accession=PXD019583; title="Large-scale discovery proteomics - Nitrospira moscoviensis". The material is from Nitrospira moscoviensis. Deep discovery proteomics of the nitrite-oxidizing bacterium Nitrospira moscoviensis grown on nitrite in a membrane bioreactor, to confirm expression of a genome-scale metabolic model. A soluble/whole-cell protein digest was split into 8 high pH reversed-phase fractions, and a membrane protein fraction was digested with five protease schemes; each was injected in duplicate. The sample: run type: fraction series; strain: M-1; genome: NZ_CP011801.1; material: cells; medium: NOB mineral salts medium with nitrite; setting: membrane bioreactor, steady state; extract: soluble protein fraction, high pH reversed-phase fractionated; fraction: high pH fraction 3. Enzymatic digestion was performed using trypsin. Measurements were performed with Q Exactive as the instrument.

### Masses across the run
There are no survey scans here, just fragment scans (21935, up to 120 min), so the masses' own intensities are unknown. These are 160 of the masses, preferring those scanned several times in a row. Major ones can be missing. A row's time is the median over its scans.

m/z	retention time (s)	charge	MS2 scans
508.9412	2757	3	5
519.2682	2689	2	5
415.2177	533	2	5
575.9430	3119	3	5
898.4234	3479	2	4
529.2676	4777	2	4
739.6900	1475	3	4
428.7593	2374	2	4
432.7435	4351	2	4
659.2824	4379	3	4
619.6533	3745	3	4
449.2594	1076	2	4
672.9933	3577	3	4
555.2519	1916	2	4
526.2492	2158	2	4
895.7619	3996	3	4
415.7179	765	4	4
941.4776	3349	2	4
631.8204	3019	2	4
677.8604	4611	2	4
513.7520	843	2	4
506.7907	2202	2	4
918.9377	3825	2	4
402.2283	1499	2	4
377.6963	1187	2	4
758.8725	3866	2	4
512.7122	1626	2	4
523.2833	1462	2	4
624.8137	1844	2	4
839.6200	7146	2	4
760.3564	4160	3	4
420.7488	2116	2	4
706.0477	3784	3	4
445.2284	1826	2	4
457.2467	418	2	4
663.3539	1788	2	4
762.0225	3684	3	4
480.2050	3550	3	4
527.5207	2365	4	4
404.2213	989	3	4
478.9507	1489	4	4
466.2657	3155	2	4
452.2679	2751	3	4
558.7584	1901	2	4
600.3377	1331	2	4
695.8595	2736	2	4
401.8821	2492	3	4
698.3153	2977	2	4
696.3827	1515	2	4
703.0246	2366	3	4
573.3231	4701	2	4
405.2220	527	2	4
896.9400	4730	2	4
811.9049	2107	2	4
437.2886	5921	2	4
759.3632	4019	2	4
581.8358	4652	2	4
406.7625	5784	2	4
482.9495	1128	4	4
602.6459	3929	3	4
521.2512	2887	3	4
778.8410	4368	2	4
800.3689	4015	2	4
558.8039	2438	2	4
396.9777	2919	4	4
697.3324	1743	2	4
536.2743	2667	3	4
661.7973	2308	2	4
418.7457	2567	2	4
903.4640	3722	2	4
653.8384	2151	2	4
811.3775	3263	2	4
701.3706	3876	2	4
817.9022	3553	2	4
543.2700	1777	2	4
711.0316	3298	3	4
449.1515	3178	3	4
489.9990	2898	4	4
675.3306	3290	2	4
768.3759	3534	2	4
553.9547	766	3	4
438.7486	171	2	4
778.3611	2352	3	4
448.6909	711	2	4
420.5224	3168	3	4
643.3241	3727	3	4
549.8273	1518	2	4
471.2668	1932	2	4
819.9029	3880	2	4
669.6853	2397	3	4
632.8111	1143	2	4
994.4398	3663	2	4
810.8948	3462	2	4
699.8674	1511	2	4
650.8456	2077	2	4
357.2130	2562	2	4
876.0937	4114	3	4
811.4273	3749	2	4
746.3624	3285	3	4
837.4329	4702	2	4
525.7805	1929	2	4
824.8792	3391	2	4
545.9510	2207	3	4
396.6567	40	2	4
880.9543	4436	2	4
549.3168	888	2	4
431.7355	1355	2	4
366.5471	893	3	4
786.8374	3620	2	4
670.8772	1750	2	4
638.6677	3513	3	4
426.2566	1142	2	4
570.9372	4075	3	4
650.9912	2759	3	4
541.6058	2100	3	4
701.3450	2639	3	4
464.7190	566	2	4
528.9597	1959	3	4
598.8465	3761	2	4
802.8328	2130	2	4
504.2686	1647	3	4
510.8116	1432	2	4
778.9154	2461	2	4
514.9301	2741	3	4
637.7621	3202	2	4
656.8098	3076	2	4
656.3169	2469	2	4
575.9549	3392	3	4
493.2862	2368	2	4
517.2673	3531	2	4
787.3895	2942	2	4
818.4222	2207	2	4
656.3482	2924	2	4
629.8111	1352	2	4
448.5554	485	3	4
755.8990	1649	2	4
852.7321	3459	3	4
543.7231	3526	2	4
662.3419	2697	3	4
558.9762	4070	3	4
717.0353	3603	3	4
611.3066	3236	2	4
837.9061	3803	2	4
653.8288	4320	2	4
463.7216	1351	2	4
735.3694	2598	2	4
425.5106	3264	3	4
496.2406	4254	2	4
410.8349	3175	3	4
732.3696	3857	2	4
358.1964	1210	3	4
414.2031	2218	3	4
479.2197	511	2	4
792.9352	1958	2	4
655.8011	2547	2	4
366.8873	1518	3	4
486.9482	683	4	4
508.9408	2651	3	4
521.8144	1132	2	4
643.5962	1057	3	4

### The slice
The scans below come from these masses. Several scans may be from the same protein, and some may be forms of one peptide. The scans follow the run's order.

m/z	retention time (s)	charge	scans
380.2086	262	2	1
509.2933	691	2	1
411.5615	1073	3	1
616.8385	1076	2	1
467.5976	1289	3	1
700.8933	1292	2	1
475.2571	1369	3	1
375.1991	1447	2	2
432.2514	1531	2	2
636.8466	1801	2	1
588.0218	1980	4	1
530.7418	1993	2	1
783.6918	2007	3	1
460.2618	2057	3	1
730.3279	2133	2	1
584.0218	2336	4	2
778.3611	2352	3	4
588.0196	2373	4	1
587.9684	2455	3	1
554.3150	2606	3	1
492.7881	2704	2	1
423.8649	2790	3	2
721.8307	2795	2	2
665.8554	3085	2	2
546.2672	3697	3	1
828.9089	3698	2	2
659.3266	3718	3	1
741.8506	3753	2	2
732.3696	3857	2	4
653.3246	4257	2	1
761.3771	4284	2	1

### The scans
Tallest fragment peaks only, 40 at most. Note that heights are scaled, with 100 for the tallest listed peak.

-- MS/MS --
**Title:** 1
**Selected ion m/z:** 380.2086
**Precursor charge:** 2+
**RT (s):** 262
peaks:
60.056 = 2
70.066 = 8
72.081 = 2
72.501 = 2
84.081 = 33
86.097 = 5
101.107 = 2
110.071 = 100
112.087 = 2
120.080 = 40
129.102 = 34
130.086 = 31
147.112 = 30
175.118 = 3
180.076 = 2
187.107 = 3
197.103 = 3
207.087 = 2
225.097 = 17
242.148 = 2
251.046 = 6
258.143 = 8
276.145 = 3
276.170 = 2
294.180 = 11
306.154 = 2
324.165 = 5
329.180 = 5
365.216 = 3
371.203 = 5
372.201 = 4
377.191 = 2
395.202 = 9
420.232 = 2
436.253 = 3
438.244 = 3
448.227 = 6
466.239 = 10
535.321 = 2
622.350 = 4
Ions assigned:
Imm-V 72.081
Imm-K-NH3 84.081
Imm-K 101.107
Imm-H 110.071
Imm-F 120.080
y1-H2O+ 129.102
y1-NH3+ 130.086
y1+ 147.112
int. SV 187.107
a2+ 197.103
b2-H2O+ 207.087
b2+ 225.097
int. VAA 242.148
int. SVA 258.143
y2-H2O+ 276.170
y2+ 294.180
b3-H2O+ 306.154
b3+ 324.165
int. SVAA 329.180
y3+ 365.216
precursor-H2O++ 371.203
b4-H2O+ 377.191
b4+ 395.202
y4+ 436.253
a5+ 438.244
b5-H2O+ 448.227
b5+ 466.239
y5+ 535.321
y6+ 622.350
Sequence: HSVAAFK, 0.99

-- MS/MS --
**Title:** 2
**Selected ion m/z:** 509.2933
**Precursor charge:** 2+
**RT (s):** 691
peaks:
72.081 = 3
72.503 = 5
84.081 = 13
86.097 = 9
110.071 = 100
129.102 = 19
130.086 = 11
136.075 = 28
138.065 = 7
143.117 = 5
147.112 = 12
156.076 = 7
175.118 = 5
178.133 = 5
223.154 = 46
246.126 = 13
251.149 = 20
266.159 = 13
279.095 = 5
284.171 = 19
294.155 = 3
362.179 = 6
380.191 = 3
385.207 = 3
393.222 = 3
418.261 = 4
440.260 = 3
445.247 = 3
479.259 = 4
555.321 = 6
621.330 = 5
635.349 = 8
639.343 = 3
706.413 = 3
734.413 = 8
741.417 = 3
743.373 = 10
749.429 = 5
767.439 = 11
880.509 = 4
Ions assigned:
Imm-V 72.081
Imm-K-NH3 84.081
Imm-L/I 86.097
Imm-H 110.071
y1-H2O+ 129.102
y1-NH3+ 130.086
y1+ 147.112
a2+ 223.154
b2+ 251.149
y2-H2O+ 266.159
y2+ 284.171
int. GVH 294.155
b3-H2O+ 362.179
b3+ 380.191
int. EVVG 385.207
int. VGVH 393.222
y4+ 440.260
b4+ 479.259
b6+ 635.349
b7+ 734.413
y7-H2O+ 749.429
y7+ 767.439
Sequence: HIEVVGVHK, 0.99

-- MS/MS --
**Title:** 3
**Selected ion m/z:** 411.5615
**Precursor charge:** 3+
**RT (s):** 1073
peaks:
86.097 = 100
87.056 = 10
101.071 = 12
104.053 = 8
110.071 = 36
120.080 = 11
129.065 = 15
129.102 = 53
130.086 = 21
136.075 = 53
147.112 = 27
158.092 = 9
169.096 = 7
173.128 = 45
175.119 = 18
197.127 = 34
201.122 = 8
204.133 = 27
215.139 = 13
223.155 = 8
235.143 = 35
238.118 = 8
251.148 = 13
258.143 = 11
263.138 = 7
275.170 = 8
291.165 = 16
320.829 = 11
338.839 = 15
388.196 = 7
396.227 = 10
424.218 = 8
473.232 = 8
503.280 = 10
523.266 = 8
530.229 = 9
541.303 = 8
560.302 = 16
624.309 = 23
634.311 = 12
Ions assigned:
Imm-L/I 86.097
Imm-Q 101.071
Imm-H 110.071
y1-H2O+ 129.102
y1-NH3+ 130.086
y1+ 147.112
y2+ 204.133
a2+ 215.139
int. ISG 258.143
y3+ 291.165
y7++ 396.227
b4-H2O+ 424.218
y5+ 541.303
Sequence: EIAQHLHISGK, 0.99

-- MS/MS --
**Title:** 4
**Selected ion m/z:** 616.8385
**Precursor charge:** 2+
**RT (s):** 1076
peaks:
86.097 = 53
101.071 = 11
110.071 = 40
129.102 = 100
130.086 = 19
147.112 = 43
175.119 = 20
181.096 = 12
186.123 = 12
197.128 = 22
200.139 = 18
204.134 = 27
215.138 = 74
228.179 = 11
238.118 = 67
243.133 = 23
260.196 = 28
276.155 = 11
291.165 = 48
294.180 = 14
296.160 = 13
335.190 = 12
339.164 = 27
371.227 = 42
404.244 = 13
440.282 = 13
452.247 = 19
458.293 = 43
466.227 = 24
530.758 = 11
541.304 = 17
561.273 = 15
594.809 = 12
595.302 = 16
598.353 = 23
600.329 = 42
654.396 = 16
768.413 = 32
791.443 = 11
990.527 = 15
Same neutral mass as scan 3, at another charge and at about the same time. Recurring here: scan 3's y1+, y2+, y3+ and y5+.
Ions assigned:
Imm-L/I 86.097
Imm-Q 101.071
Imm-H 110.071
y1-H2O+ 129.102
y1-NH3+ 130.086
y1+ 147.112
y2-H2O+ 186.123
y2+ 204.134
a2+ 215.138
b2+ 243.133
y3+ 291.165
b3-H2O+ 296.160
y4+ 404.244
y5+ 541.304
b5-H2O+ 561.273
y6+ 654.396
y7+ 791.443
y9+ 990.527
Sequence: EIAQHLHISGK, 0.99

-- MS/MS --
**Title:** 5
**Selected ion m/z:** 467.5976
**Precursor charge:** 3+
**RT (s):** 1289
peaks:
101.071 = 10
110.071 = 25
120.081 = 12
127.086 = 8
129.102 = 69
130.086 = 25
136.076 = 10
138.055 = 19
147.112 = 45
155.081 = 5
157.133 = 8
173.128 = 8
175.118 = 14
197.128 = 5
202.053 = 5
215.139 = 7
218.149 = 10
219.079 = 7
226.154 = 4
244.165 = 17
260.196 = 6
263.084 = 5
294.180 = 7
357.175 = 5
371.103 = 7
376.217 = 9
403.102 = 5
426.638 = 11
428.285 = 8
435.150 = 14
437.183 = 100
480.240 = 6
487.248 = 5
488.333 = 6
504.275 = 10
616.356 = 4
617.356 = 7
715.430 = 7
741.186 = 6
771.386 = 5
Ions assigned:
Imm-Q 101.071
y1-H2O+ 129.102
y1-NH3+ 130.086
y1+ 147.112
y2+ 218.149
y4+ 376.217
b4+ 428.285
y5+ 504.275
y6+ 617.356
Sequence: KSVIQNNLQSAAK, 0.99

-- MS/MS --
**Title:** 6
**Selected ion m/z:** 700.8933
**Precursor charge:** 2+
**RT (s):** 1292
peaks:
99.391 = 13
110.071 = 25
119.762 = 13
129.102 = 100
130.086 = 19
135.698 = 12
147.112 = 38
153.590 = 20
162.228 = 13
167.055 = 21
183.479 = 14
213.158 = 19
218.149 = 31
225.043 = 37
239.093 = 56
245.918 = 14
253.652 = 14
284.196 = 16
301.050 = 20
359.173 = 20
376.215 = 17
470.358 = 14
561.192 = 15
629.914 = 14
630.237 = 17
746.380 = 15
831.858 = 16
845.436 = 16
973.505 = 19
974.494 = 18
Same neutral mass as scan 5, at another charge and at about the same time. Recurring here: scan 5's y1+, y2+ and y4+.
Ions assigned:
y1-H2O+ 129.102
y1-NH3+ 130.086
y1+ 147.112
y2+ 218.149
y4+ 376.215
y8+ 845.436
y9+ 973.505
Sequence: KSVIQNNLQSAAK, 0.90

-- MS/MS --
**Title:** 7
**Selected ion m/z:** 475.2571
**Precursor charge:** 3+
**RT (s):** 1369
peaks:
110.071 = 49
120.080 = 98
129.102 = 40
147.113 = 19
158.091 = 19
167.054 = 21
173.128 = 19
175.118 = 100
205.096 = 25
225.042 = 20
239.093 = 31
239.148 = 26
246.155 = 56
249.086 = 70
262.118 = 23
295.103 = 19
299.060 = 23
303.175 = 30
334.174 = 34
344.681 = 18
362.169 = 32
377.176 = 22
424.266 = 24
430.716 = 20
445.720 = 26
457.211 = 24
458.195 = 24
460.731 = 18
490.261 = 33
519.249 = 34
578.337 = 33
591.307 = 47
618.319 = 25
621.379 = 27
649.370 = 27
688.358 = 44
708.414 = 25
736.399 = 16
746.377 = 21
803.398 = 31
Ions assigned:
b2-NH3++ 120.080
y1-NH3+ 158.091
y1+ 175.118
b2-NH3+ 239.148
y6++ 344.681
y3+ 377.176
b4+ 424.266
y4+ 490.261
b6+ 578.337
y5+ 591.307
a7+ 621.379
b7+ 649.370
y6+ 688.358
a8+ 708.414
b8+ 736.399
Sequence: VRPAPGASPTLSDR, 0.99
Apparently also in the isolation window: FGGAVTDAGR/2 at m/z 475.74, with b2+ 205.096, b3+ 262.118, y3+ 303.175, y5+ 519.249, y6+ 618.319, y8+ 746.377, y9+ 803.398

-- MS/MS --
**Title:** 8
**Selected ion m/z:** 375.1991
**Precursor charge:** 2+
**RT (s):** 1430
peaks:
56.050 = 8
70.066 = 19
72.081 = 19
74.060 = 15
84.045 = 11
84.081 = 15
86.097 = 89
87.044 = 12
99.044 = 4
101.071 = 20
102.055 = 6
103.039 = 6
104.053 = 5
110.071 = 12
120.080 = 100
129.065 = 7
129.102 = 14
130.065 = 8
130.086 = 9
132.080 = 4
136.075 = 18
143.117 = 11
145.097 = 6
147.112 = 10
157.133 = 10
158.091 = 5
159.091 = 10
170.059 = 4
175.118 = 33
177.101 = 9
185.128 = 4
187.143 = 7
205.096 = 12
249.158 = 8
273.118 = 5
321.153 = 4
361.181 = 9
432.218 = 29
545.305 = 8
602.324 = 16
Ions assigned:
Imm-L/I 86.097
Imm-F 120.080
int. IA-CO 157.133
y1-NH3+ 158.091
y1+ 175.118
a2+ 177.101
int. IA 185.128
b2+ 205.096
y2-NH3+ 273.118
y3+ 361.181
y4+ 432.218
y5+ 545.305
y6+ 602.324
Sequence: FGIAADR, 0.99

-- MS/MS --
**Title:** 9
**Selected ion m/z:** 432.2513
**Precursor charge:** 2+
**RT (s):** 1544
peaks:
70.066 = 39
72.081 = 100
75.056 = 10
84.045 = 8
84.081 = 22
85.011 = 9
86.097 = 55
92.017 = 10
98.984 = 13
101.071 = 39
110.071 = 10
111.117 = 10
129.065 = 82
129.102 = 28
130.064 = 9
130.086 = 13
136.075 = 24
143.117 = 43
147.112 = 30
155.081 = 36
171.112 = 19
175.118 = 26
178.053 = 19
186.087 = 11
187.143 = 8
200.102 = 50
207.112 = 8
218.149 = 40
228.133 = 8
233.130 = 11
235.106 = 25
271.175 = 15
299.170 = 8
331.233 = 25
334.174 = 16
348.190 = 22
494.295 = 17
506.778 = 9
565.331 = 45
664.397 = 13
Ions assigned:
Imm-V 72.081
Imm-K-NH3 84.081
Imm-L/I 86.097
a2+ 101.071
b2+ 129.065
y1-H2O+ 129.102
y1-NH3+ 130.086
Imm-Y 136.075
int. AV-CO 143.117
y1+ 147.112
int. AV 171.112
b3+ 200.102
int. AY-CO 207.112
y2+ 218.149
int. GAV 228.133
int. AY 235.106
a4+ 271.175
b4+ 299.170
y3+ 331.233
int. VAY 334.174
int. AYL 348.190
y4+ 494.295
y5+ 565.331
y6+ 664.397
Sequence: AGAVAYLAK, 0.99

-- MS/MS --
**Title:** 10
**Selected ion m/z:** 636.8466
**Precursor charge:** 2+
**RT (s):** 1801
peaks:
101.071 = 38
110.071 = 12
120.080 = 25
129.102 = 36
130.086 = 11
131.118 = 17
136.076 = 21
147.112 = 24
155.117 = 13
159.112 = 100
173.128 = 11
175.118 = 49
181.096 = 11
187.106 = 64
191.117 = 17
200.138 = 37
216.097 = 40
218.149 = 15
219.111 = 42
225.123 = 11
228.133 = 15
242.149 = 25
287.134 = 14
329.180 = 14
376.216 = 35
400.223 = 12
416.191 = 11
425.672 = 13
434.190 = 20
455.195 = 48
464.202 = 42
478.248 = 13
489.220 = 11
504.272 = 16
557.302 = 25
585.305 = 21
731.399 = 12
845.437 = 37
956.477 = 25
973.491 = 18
Against scan 5, this peptide measures about 128.09 Da lighter. Recurring here: scan 5's y1+, y2+, y4+ and y5+.
Ions assigned:
Imm-Q 101.071
y1-H2O+ 129.102
y1-NH3+ 130.086
y1+ 147.112
a2+ 159.112
b2+ 187.106
y2-H2O+ 200.138
y2+ 218.149
int. QSA 287.134
int. LQS 329.180
y4+ 376.216
y9-H2O++ 478.248
y5+ 504.272
y7+ 731.399
y8+ 845.437
y9-NH3+ 956.477
y9+ 973.491
Sequence: SVIQNNLQSAAK, 0.99

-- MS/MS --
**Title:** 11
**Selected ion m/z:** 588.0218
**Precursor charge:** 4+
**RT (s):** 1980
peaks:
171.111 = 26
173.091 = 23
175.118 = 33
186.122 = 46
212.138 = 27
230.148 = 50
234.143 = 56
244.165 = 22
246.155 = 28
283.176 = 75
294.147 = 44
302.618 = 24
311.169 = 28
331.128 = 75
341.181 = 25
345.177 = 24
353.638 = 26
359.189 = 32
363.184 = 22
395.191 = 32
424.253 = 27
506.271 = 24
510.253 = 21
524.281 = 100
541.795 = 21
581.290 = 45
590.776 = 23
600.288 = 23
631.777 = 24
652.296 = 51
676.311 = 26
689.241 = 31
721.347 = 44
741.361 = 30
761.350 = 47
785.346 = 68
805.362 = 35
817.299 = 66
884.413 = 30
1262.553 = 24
Ions assigned:
b2-H2O+ 212.138
b2+ 230.148
int. PGK 283.176
y2+ 294.147
b3-H2O+ 341.181
b3+ 359.189
b9+++ 363.184
int. PPAE 395.191
y12++ 631.777
y6+ 652.296
b5+ 676.311
b13++ 741.361
b6+ 805.362
b7-H2O+ 884.413
y12+ 1262.553
Sequence: TKEWMEPGKPPAESEGTAEM[Oxidation]K, 0.90

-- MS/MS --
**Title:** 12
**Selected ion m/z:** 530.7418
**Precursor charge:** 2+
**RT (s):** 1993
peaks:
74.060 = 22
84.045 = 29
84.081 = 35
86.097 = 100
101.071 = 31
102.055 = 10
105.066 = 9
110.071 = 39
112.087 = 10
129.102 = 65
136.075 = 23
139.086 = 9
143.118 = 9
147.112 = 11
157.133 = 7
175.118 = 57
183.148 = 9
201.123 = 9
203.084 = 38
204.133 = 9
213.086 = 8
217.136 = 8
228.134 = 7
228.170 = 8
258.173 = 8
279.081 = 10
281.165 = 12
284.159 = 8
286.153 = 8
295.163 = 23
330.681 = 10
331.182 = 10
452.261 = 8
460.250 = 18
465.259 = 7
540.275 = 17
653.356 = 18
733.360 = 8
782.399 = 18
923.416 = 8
Ions assigned:
Imm-T 74.060
Imm-E-H2O 84.045
Imm-L/I 86.097
Imm-E 102.055
Imm-R-NH3 112.087
Imm-Y 136.075
y1+ 175.118
b2+ 279.081
y4+ 540.275
y5+ 653.356
y6+ 782.399
Sequence: M[Oxidation]MEITYTR, 0.70 / MM[Oxidation]EITYTR, 0.30
The peaks do not settle the modification site.

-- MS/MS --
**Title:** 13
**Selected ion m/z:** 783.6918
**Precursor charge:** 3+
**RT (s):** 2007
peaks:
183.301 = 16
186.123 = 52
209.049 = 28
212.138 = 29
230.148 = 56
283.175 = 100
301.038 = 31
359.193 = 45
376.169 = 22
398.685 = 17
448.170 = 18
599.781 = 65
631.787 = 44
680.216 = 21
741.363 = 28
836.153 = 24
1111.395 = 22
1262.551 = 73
Same neutral mass as scan 11, in a different charge state and at about the same time. Shared peaks include scan 11's b2+, b3+, b13++, y12+ and y12++.
Ions assigned:
b2-H2O+ 212.138
b2+ 230.148
int. PGK 283.175
b3+ 359.193
y12-CH4SO++ 599.781
y12++ 631.787
b13++ 741.363
y12+ 1262.551
Sequence: TKEWMEPGKPPAESEGTAEM[Oxidation]K, 0.60

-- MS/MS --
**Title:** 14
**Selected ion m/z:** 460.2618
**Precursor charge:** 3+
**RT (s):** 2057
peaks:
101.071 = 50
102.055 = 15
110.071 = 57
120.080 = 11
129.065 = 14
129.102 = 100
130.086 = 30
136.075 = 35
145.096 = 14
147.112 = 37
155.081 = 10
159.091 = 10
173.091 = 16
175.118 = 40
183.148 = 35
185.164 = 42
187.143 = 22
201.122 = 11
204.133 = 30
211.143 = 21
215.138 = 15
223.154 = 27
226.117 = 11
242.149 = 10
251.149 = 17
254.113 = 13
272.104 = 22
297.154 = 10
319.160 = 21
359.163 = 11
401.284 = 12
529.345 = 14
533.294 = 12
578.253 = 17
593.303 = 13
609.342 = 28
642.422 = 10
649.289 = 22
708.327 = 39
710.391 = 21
Ions assigned:
Imm-Q 101.071
Imm-H 110.071
y1+ 175.118
a2+ 223.154
b2+ 251.149
y3+ 401.284
y4+ 529.345
y5+ 642.422
Sequence: HIQDKDLQLLR, 0.99

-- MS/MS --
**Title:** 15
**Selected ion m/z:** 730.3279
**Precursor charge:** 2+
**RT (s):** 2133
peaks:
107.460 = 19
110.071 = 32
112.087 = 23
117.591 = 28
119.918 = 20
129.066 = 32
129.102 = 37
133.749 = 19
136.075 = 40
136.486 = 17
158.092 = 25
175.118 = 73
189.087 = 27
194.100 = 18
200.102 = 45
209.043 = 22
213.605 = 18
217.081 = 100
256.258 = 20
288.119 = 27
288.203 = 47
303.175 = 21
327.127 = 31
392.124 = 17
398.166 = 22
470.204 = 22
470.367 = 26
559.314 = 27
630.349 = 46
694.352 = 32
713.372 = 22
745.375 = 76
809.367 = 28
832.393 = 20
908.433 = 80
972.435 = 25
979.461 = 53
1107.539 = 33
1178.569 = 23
Ions assigned:
Imm-R-NH3 112.087
Imm-Y 136.075
y1-NH3+ 158.092
y1+ 175.118
a2+ 189.087
int. AGA 200.102
b2+ 217.081
b3+ 288.119
b4-H2O+ 327.127
b5-H2O+ 398.166
y5-CH4SO+ 559.314
y6+ 694.352
y7-CH4SO+ 745.375
y7+ 809.367
y8+ 972.435
y11-CH4SO+ 1107.539
y12-CH4SO+ 1178.569
Sequence: TDAGAAYDATVTM[Oxidation]R picked at isotope +1, 0.90

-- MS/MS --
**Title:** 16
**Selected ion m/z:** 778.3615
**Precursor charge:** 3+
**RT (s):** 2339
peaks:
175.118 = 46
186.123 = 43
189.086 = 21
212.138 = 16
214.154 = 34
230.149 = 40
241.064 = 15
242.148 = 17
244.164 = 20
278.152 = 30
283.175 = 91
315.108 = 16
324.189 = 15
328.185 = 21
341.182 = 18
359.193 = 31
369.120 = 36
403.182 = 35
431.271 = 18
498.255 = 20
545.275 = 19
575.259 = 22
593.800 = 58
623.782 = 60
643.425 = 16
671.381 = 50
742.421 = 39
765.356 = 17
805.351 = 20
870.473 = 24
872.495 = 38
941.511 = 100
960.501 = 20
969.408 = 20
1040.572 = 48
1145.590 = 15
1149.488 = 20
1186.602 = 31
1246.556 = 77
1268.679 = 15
Relative to scan 11, this peptide measures about 16.00 Da lighter. The peaks in common include scan 11's b2+, b3+ and b6+. Moved by the same mass, divided by the ion's charge: scan 11's y2+ to 278.152, y12+ to 1246.556, y12++ to 623.782.
Ions assigned:
b2-H2O+ 212.138
b2+ 230.149
y2+ 278.152
int. PGK 283.175
b3-H2O+ 341.182
b3+ 359.193
b6++ 403.182
b4+ 545.275
y11++ 575.259
y12++ 623.782
y7+ 765.356
b6+ 805.351
y11+ 1149.488
y12+ 1246.556
Sequence: TKEWMEPGKPPAESEGTAEMK, 0.90

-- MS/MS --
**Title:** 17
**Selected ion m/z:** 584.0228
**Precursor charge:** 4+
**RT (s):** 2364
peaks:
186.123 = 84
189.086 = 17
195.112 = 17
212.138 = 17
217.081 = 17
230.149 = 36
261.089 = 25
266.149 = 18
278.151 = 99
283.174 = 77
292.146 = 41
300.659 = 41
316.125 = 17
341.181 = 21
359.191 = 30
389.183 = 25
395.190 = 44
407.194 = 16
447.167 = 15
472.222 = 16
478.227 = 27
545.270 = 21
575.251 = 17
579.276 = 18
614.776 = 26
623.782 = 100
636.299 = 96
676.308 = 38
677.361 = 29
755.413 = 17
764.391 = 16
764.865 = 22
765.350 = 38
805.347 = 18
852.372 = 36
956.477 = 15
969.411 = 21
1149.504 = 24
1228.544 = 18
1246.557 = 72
The same neutral mass as scan 16, in a different charge state and at about the same time. Shared peaks include that scan's b3+, b4+, b6+, y2+, y11+, y11++, y12+ and y12++.
Ions assigned:
int. GK 186.123
int. ES-CO 189.086
int. PP 195.112
b2-H2O+ 212.138
int. ES 217.081
b2+ 230.149
int. ME 261.089
int. PPA 266.149
y2+ 278.151
int. PGK 283.174
int. EW 316.125
b3-H2O+ 341.181
b3+ 359.191
y3-H2O+ 389.183
int. PPAE 395.190
y3+ 407.194
int. EWM 447.167
y4+ 478.227
b4+ 545.270
y11++ 575.251
y5+ 579.276
y12-H2O++ 614.776
y12++ 623.782
y6+ 636.299
b5+ 676.308
y15++ 764.865
b6+ 805.347
y8+ 852.372
y11+ 1149.504
y12-H2O+ 1228.544
y12+ 1246.557
Sequence: TKEWMEPGKPPAESEGTAEMK, 0.99

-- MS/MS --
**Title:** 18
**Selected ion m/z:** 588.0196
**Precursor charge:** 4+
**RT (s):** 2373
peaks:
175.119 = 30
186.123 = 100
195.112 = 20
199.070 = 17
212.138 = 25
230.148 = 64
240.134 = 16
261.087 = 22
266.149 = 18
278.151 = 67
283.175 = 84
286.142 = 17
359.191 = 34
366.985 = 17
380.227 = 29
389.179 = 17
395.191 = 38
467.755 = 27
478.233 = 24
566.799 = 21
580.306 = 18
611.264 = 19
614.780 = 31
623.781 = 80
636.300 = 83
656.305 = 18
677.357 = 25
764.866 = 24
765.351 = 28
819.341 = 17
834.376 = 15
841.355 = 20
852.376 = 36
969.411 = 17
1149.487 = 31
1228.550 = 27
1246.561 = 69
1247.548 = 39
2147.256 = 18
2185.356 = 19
Against scan 16, the neutral mass is about 15.99 Da heavier. The peaks in common include that scan's b2+, b3+, y2+, y7+, y11+, y12+ and y12++.
Ions assigned:
int. GK 186.123
int. PP 195.112
b2-H2O+ 212.138
b2+ 230.148
int. PPA 266.149
y2+ 278.151
int. PGK 283.175
b3+ 359.191
int. PGKP 380.227
y3-H2O+ 389.179
int. PPAE 395.191
y4+ 478.233
int. PPAESE 611.264
y12-H2O++ 614.780
y12++ 623.781
y6+ 636.300
y15++ 764.866
y7+ 765.351
y8-H2O+ 834.376
y8+ 852.376
y11+ 1149.487
y12-H2O+ 1228.550
y12+ 1246.561
Sequence: TKEWM[Oxidation]EPGKPPAESEGTAEMK, 0.99

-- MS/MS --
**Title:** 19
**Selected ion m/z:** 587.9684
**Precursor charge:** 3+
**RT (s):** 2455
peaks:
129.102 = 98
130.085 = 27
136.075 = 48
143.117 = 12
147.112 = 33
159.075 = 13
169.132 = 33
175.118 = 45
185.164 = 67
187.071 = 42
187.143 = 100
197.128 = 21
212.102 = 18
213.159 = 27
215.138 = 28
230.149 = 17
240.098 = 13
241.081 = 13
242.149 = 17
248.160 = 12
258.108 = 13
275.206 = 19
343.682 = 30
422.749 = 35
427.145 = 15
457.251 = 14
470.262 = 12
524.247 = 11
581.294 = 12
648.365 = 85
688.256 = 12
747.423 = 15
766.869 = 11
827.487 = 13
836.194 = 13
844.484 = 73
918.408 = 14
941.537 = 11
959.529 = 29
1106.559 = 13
Ions assigned:
y1-H2O+ 129.102
y1-NH3+ 130.085
y1+ 147.112
a2+ 185.164
b2+ 213.159
y2+ 275.206
y9++ 422.749
b4+ 470.262
y7+ 648.365
y8+ 747.423
y15-NH3++ 766.869
y9+ 844.484
b8+ 918.408
y10+ 959.529
Sequence: VLQEGEFDPVGGSATKK, 0.99

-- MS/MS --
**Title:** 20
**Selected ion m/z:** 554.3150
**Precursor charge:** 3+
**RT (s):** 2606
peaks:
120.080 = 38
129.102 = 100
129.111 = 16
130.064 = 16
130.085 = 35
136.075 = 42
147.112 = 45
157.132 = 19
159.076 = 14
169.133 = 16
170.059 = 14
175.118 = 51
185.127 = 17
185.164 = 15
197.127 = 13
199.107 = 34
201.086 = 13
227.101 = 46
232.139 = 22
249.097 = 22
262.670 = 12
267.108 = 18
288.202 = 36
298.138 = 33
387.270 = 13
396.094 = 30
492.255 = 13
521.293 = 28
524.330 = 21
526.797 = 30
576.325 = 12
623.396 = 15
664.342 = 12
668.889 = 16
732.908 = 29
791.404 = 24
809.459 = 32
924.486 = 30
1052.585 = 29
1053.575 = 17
Ions assigned:
a2+ 169.133
y1+ 175.118
b2+ 197.127
y4++ 262.670
y2+ 288.202
int. PEA 298.138
y3+ 387.270
y14+++ 521.293
y4+ 524.330
y9++ 526.797
y10++ 576.325
y5+ 623.396
y13++ 732.908
y7+ 809.459
y8+ 924.486
y9+ 1052.585
Sequence: VPEALVKDGEVHVIR, 0.99

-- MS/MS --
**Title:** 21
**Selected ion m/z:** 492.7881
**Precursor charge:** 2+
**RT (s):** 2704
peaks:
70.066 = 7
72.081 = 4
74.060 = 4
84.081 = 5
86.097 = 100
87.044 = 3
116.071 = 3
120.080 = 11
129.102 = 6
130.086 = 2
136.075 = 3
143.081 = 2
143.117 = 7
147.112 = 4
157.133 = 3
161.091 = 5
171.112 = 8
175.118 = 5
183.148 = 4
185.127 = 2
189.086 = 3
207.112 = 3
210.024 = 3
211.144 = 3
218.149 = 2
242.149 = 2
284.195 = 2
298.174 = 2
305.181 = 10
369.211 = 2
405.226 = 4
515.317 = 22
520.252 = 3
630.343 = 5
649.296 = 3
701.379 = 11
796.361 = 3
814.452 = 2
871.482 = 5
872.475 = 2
Ions assigned:
Imm-P 70.066
Imm-K-NH3 84.081
Imm-L/I 86.097
y1-H2O+ 129.102
y1-NH3+ 130.086
a2+ 143.117
y1+ 147.112
int. IA-CO 157.133
b2+ 171.112
int. PI-CO 183.148
int. IA 185.127
int. PI 211.144
y2+ 218.149
int. GIA 242.149
b3+ 284.195
int. PIS 298.174
y3+ 305.181
int. PISA 369.211
y5+ 515.317
y6+ 630.343
y7+ 701.379
y9+ 871.482
Sequence: LGIADPISAK, 0.99
Apparently also in the isolation window: TSFEDVMR/2 at m/z 492.72, with y1+ 175.118, b2+ 189.086, y3+ 405.226, y4+ 520.252, y5+ 649.296, y6+ 796.361

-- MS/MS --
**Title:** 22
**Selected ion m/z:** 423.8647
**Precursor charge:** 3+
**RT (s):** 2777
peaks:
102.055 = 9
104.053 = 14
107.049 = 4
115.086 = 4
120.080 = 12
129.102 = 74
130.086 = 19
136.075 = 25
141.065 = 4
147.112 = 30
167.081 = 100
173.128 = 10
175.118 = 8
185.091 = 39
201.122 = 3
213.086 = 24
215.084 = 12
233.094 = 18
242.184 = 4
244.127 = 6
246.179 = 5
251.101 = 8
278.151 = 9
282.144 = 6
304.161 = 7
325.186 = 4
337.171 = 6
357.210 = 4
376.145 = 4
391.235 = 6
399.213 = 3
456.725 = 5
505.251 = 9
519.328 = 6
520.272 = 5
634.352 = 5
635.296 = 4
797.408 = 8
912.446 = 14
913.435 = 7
Ions assigned:
a1+ 102.055
Imm-M 104.053
y1-H2O+ 129.102
y1-NH3+ 130.086
Imm-Y 136.075
y1+ 147.112
a2+ 233.094
y2+ 278.151
y8+++ 337.171
int. DKL 357.210
int. PDY 376.145
y3+ 391.235
y6++ 399.213
y7++ 456.725
y8++ 505.251
y4+ 519.328
int. YDKL 520.272
y5+ 634.352
precursor++ 635.296
y6+ 797.408
y7+ 912.446
Sequence: EMPDYDKLMK, 0.99

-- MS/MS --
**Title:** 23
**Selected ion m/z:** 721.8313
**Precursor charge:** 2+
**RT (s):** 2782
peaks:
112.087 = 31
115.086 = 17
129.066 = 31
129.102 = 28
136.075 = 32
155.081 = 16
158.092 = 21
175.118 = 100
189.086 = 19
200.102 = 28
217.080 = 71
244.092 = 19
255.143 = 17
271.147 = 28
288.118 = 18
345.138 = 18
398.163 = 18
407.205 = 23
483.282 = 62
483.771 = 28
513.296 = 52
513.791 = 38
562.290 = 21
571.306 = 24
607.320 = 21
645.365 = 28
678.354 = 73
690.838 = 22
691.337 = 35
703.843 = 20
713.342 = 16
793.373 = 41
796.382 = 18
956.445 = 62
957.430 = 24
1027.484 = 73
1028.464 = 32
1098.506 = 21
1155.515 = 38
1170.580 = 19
Ions assigned:
Imm-R-NH3 112.087
int. AG 129.066
Imm-Y 136.075
y1-NH3+ 158.092
y1+ 175.118
a2+ 189.086
int. AGA 200.102
b2+ 217.080
int. DAG 244.092
b3+ 288.118
b4+ 345.138
b5-H2O+ 398.163
y3+ 407.205
y5+ 607.320
y6+ 678.354
y7+ 793.373
y8+ 956.445
y9+ 1027.484
y10+ 1098.506
Sequence: TDAGAAYDATVTMR, 0.99

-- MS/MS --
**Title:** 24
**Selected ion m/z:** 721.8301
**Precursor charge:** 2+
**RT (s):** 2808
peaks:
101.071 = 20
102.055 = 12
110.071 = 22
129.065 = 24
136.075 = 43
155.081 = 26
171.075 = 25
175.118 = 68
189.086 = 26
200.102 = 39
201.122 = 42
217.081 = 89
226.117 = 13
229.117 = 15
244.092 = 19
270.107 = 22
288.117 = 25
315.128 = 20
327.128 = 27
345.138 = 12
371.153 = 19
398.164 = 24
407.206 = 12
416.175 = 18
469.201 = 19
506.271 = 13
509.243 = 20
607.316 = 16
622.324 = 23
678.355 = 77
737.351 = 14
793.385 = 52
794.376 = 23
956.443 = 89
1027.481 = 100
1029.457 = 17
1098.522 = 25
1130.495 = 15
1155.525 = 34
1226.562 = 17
The same precursor as scan 23 and at about the same time. Shared peaks include that scan's y1+, y3+, y5+, y6+, y7+, y8+, y9+ and y10+.
Ions assigned:
int. AG-CO 101.071
int. AG 129.065
Imm-Y 136.075
y1+ 175.118
a2+ 189.086
int. AGA 200.102
int. TV 201.122
b2+ 217.081
int. DAG 244.092
b3-H2O+ 270.107
b3+ 288.117
int. DAGA 315.128
b4-H2O+ 327.128
b4+ 345.138
b5-H2O+ 398.164
y3+ 407.206
b5+ 416.175
b6-H2O+ 469.201
y4+ 506.271
y5+ 607.316
y6+ 678.355
y7+ 793.385
y8+ 956.443
y9+ 1027.481
y10+ 1098.522
y11+ 1155.525
y12+ 1226.562
Sequence: TDAGAAYDATVTMR, 0.99

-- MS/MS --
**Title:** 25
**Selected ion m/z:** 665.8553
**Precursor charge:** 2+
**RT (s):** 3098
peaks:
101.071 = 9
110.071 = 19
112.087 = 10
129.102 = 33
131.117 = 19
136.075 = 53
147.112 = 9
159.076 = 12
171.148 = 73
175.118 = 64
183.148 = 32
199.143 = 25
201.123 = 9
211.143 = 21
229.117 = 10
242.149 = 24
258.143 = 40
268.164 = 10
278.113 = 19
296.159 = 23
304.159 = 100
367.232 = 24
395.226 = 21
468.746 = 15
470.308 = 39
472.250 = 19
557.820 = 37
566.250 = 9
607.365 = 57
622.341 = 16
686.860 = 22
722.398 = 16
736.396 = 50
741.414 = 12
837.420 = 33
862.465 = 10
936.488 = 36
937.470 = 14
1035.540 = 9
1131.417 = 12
Ions assigned:
Imm-Q 101.071
Imm-H 110.071
Imm-R-NH3 112.087
y1+ 175.118
a3+ 268.164
b3+ 296.159
a4+ 367.232
b4+ 395.226
y8++ 468.746
y4+ 470.308
y5+ 607.365
y6+ 722.398
y7+ 837.420
y8+ 936.488
y9+ 1035.540
Sequence: [Gln->pyro-Glu]-QALVVDDHPVVR, 0.99

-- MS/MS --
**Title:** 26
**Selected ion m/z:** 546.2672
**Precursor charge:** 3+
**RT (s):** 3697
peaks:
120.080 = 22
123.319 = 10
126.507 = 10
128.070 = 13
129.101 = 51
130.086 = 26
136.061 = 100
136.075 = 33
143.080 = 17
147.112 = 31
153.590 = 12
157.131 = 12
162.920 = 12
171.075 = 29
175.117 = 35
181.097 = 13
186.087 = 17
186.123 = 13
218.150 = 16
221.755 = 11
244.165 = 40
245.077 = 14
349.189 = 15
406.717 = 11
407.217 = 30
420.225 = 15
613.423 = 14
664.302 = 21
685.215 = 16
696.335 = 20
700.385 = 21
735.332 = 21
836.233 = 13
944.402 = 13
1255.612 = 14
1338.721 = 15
Ions assigned:
y1-H2O+ 129.101
y1-NH3+ 130.086
y1+ 147.112
y2+ 218.150
y3+ 349.189
y4+ 420.225
y6+ 664.302
b6+ 700.385
y7+ 735.332
Sequence: TKLDLEMAADEAMAK, 0.99

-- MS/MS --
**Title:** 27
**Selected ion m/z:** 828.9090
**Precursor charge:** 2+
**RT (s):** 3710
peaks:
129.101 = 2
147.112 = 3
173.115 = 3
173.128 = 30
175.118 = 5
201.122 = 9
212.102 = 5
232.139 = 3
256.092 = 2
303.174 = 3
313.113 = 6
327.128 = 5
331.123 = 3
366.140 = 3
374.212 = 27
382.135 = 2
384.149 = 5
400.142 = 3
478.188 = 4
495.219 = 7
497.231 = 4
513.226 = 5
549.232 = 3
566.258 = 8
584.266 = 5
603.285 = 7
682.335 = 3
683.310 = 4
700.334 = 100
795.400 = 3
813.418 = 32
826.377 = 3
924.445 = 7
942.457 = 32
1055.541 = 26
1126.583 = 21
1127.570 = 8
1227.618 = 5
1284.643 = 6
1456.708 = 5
Ions assigned:
a2+ 173.128
y1+ 175.118
b2+ 201.122
int. PGG 212.102
y2+ 232.139
y3+ 303.174
int. PGGD 327.128
int. GDGT 331.123
y4+ 374.212
b6-H2O+ 513.226
b7-H2O+ 584.266
y7+ 603.285
y8-NH3+ 683.310
y8+ 700.334
y9-H2O+ 795.400
y9+ 813.418
b9-H2O+ 826.377
y10-H2O+ 924.445
y10+ 942.457
y11+ 1055.541
y12+ 1126.583
y13+ 1227.618
y14+ 1284.643
y16+ 1456.708
Sequence: SIGDGTALELPGGDAAGR, 0.99

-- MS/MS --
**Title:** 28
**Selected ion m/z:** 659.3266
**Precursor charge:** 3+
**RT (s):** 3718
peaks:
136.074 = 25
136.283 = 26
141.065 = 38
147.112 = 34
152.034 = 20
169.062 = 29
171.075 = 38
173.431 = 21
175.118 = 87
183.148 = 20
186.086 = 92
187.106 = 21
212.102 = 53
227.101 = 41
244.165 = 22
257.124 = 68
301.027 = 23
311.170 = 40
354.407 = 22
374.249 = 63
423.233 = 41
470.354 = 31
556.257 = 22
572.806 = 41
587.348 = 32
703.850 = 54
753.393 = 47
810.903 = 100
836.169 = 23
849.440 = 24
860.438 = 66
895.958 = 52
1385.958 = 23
Ions assigned:
b2-NH3+ 169.062
y1+ 175.118
b2+ 186.086
b3+ 257.124
y3+ 374.249
y7++ 423.233
y10++ 572.806
y12++ 703.850
y13++ 753.393
y14++ 810.903
y15++ 860.438
y16++ 895.958
Sequence: ANAVDVFDLADRAEDAKR, 0.90

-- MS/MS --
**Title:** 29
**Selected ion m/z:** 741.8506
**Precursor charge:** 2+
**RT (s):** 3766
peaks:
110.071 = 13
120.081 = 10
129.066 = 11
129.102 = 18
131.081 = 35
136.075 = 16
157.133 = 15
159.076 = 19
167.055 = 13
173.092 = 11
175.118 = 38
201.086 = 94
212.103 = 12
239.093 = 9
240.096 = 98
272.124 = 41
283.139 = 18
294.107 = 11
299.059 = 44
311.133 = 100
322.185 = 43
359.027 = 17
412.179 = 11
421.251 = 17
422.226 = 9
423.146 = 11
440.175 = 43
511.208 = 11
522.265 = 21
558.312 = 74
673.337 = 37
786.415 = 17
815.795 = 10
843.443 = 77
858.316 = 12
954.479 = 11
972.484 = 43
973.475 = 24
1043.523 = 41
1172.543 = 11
Ions assigned:
Imm-H 110.071
Imm-F 120.081
int. AE-CO 173.092
y1+ 175.118
int. AE 201.086
a2+ 212.103
b2+ 240.096
int. AEA 272.124
a3+ 283.139
b3-NH3+ 294.107
b3+ 311.133
y2+ 322.185
a4+ 412.179
y3+ 421.251
y7++ 422.226
b4-NH3+ 423.146
b4+ 440.175
b5+ 511.208
y9++ 522.265
y4+ 558.312
y5+ 673.337
y6+ 786.415
y7+ 843.443
y8-H2O+ 954.479
y8+ 972.484
y9+ 1043.523
Sequence: [Gln->pyro-Glu]-QQAEAEGLDHVFR, 0.99

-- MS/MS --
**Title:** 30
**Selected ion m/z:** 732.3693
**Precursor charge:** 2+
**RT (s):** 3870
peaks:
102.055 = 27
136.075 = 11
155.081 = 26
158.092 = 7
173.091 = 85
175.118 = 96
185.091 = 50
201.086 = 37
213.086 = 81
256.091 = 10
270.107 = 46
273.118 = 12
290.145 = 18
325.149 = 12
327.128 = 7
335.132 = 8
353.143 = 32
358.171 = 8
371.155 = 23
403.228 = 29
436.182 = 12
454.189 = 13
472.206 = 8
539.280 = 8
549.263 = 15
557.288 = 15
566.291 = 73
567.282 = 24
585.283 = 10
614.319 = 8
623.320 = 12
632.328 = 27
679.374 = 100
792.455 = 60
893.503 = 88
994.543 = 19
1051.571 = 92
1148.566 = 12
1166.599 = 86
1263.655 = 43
Ions assigned:
Imm-E 102.055
Imm-Y 136.075
y1-NH3+ 158.092
a2+ 173.091
y1+ 175.118
int. PD-CO 185.091
b2+ 201.086
int. PD 213.086
int. PDG 270.107
y2-NH3+ 273.118
y2+ 290.145
int. PDGT 371.155
y3+ 403.228
y4-NH3+ 549.263
y4+ 566.291
int. PDGTTL 585.283
y11-H2O++ 623.320
y11++ 632.328
y5+ 679.374
y6+ 792.455
y7+ 893.503
y8+ 994.543
y9+ 1051.571
y10+ 1166.599
y11+ 1263.655
Sequence: AEPDGTTLLYIDR, 0.99

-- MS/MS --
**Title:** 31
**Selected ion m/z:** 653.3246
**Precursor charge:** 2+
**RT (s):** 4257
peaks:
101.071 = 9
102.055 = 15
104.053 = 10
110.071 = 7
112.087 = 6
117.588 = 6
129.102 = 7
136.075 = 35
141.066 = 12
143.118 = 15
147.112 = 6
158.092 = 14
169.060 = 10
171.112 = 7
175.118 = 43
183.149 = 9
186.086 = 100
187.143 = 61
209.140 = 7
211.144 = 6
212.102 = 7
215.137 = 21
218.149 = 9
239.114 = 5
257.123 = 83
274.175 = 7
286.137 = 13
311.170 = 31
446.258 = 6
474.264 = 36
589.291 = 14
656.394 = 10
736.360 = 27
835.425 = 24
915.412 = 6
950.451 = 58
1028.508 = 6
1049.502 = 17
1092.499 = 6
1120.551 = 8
Against scan 28, the neutral mass is about 670.32 Da lighter. The peaks in common include that scan's b2+, b3+ and y1+.
Ions assigned:
Imm-R-NH3 112.087
int. AV-CO 143.118
a2+ 158.092
b2-NH3+ 169.060
int. AV 171.112
y1+ 175.118
b2+ 186.086
b3-H2O+ 239.114
b3+ 257.123
int. AVD 286.137
y4+ 474.264
y5+ 589.291
y6+ 736.360
y7+ 835.425
y8+ 950.451
y10+ 1120.551
Sequence: ANAVDVFDLADR, 0.99

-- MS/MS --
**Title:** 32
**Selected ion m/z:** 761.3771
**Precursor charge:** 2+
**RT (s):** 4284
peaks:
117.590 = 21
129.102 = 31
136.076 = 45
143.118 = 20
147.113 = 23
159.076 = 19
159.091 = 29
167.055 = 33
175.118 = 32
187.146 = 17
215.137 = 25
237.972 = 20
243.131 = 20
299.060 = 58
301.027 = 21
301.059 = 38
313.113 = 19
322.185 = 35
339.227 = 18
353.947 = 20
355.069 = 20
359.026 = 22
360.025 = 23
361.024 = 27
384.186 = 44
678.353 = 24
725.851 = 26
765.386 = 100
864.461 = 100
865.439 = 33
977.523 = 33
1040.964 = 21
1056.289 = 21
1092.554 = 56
Ions assigned:
a2+ 159.076
y1+ 175.118
b4-H2O+ 313.113
y2+ 322.185
y6+ 678.353
y7+ 765.386
y8+ 864.461
y9+ 977.523
y10+ 1092.554
Sequence: EGSGVDIVSGGELFR, 0.99

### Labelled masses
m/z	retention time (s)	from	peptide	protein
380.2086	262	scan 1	HSVAAFK	thrH
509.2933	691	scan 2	HIEVVGVHK	lysA
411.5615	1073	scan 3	EIAQHLHISGK	Putative Fimbriae Z protein (A0A0K2GHG9)
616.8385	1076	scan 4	EIAQHLHISGK	Putative Fimbriae Z protein (A0A0K2GHG9)
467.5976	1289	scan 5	KSVIQNNLQSAAK	Radical SAM core domain-containing protein (A0A0K2GBA0)
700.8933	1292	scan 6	KSVIQNNLQSAAK	Radical SAM core domain-containing protein (A0A0K2GBA0)
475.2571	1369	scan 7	VRPAPGASPTLSDR	Putative Fimbriae Z protein (A0A0K2GHG9)
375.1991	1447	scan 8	FGIAADR	lysA
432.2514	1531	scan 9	AGAVAYLAK	Putative Fimbriae Z protein (A0A0K2GHG9)
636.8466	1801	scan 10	SVIQNNLQSAAK	Radical SAM core domain-containing protein (A0A0K2GBA0)
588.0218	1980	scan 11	TKEWMEPGKPPAESEGTAEM[Oxidation]K	DUF1579 domain-containing protein (A0A0K2G7H0)
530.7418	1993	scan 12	M[Oxidation]MEITYTR (site uncertain)	DUF1579 domain-containing protein (A0A0K2G7H0)
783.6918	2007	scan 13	TKEWMEPGKPPAESEGTAEM[Oxidation]K (uncertain)	DUF1579 domain-containing protein (A0A0K2G7H0), if the peptide is right
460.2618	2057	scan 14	HIQDKDLQLLR	pdxJ
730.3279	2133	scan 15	TDAGAAYDATVTM[Oxidation]R picked at isotope +1	leuC
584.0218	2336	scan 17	TKEWMEPGKPPAESEGTAEMK	DUF1579 domain-containing protein (A0A0K2G7H0)
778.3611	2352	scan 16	TKEWMEPGKPPAESEGTAEMK	DUF1579 domain-containing protein (A0A0K2G7H0)
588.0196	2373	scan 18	TKEWM[Oxidation]EPGKPPAESEGTAEMK	DUF1579 domain-containing protein (A0A0K2G7H0)
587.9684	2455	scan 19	VLQEGEFDPVGGSATKK	DNA-binding protein Fis / transcriptional regulator, Fis family (A0A0K2G7P6)
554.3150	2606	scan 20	VPEALVKDGEVHVIR	lysA
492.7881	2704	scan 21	LGIADPISAK	leuC
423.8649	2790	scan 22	EMPDYDKLMK	thrH
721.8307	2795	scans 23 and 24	TDAGAAYDATVTMR	leuC
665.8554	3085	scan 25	[Gln->pyro-Glu]-QALVVDDHPVVR	Putative Fimbriae Z protein (A0A0K2GHG9)
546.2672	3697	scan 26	TKLDLEMAADEAMAK	pdxJ
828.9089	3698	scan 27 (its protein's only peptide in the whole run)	SIGDGTALELPGGDAAGR	Uncharacterized protein (A0A0K2GGX9) (rests on one peptide)
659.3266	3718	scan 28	ANAVDVFDLADRAEDAKR	Radical SAM core domain-containing protein (A0A0K2GBA0)
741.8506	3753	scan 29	[Gln->pyro-Glu]-QQAEAEGLDHVFR	leuC
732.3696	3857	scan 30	AEPDGTTLLYIDR	leuC
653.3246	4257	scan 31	ANAVDVFDLADR	Radical SAM core domain-containing protein (A0A0K2GBA0)
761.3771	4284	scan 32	EGSGVDIVSGGELFR	lysA

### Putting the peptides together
- Scans 1 and 22: 2 peptides of phosphoserine phosphatase (thrH, A0A0K2GIK2). These scans cover residues 38-47 and 138-144 of its 205 residues.
- Scans 2, 8, 20 and 32: 4 peptides of Diaminopimelate decarboxylase (lysA, A0A0K2G781). These scans cover residues 74-88, 171-177, 190-198 and 387-401 of its 420 residues.
- Scans 3, 4, 7, 9 and 25: 4 peptides of Putative Fimbriae Z protein (NITMOv2_3919, A0A0K2GHG9). These scans cover residues 3-14, 96-104, 124-137 and 153-163 of its 195 residues.
- Scans 5, 6, 10, 28 and 31: 4 peptides of Radical SAM core domain-containing protein (NITMOv2_1729, A0A0K2GBA0). These scans cover residues 112-129 and 470-482 of its 650 residues.
- Scans 11, 12, 16, 17 and 18: 2 peptides of DUF1579 domain-containing protein (NITMOv2_0449, A0A0K2G7H0). These scans cover residues 64-84 and 194-201 of its 203 residues. Scan 13 may belong here too.
- Scans 14 and 26: 2 peptides of Pyridoxine 5'-phosphate synthase (pdxJ, A0A0K2GIY9). These scans cover residues 50-60 and 65-79 of its 237 residues.
- Scans 15, 21, 23, 24, 29 and 30: 4 peptides of 3-isopropylmalate dehydratase large subunit (leuC, A0A0K2GK01). These scans cover residues 18-30, 73-82, 268-281 and 385-397 of its 467 residues.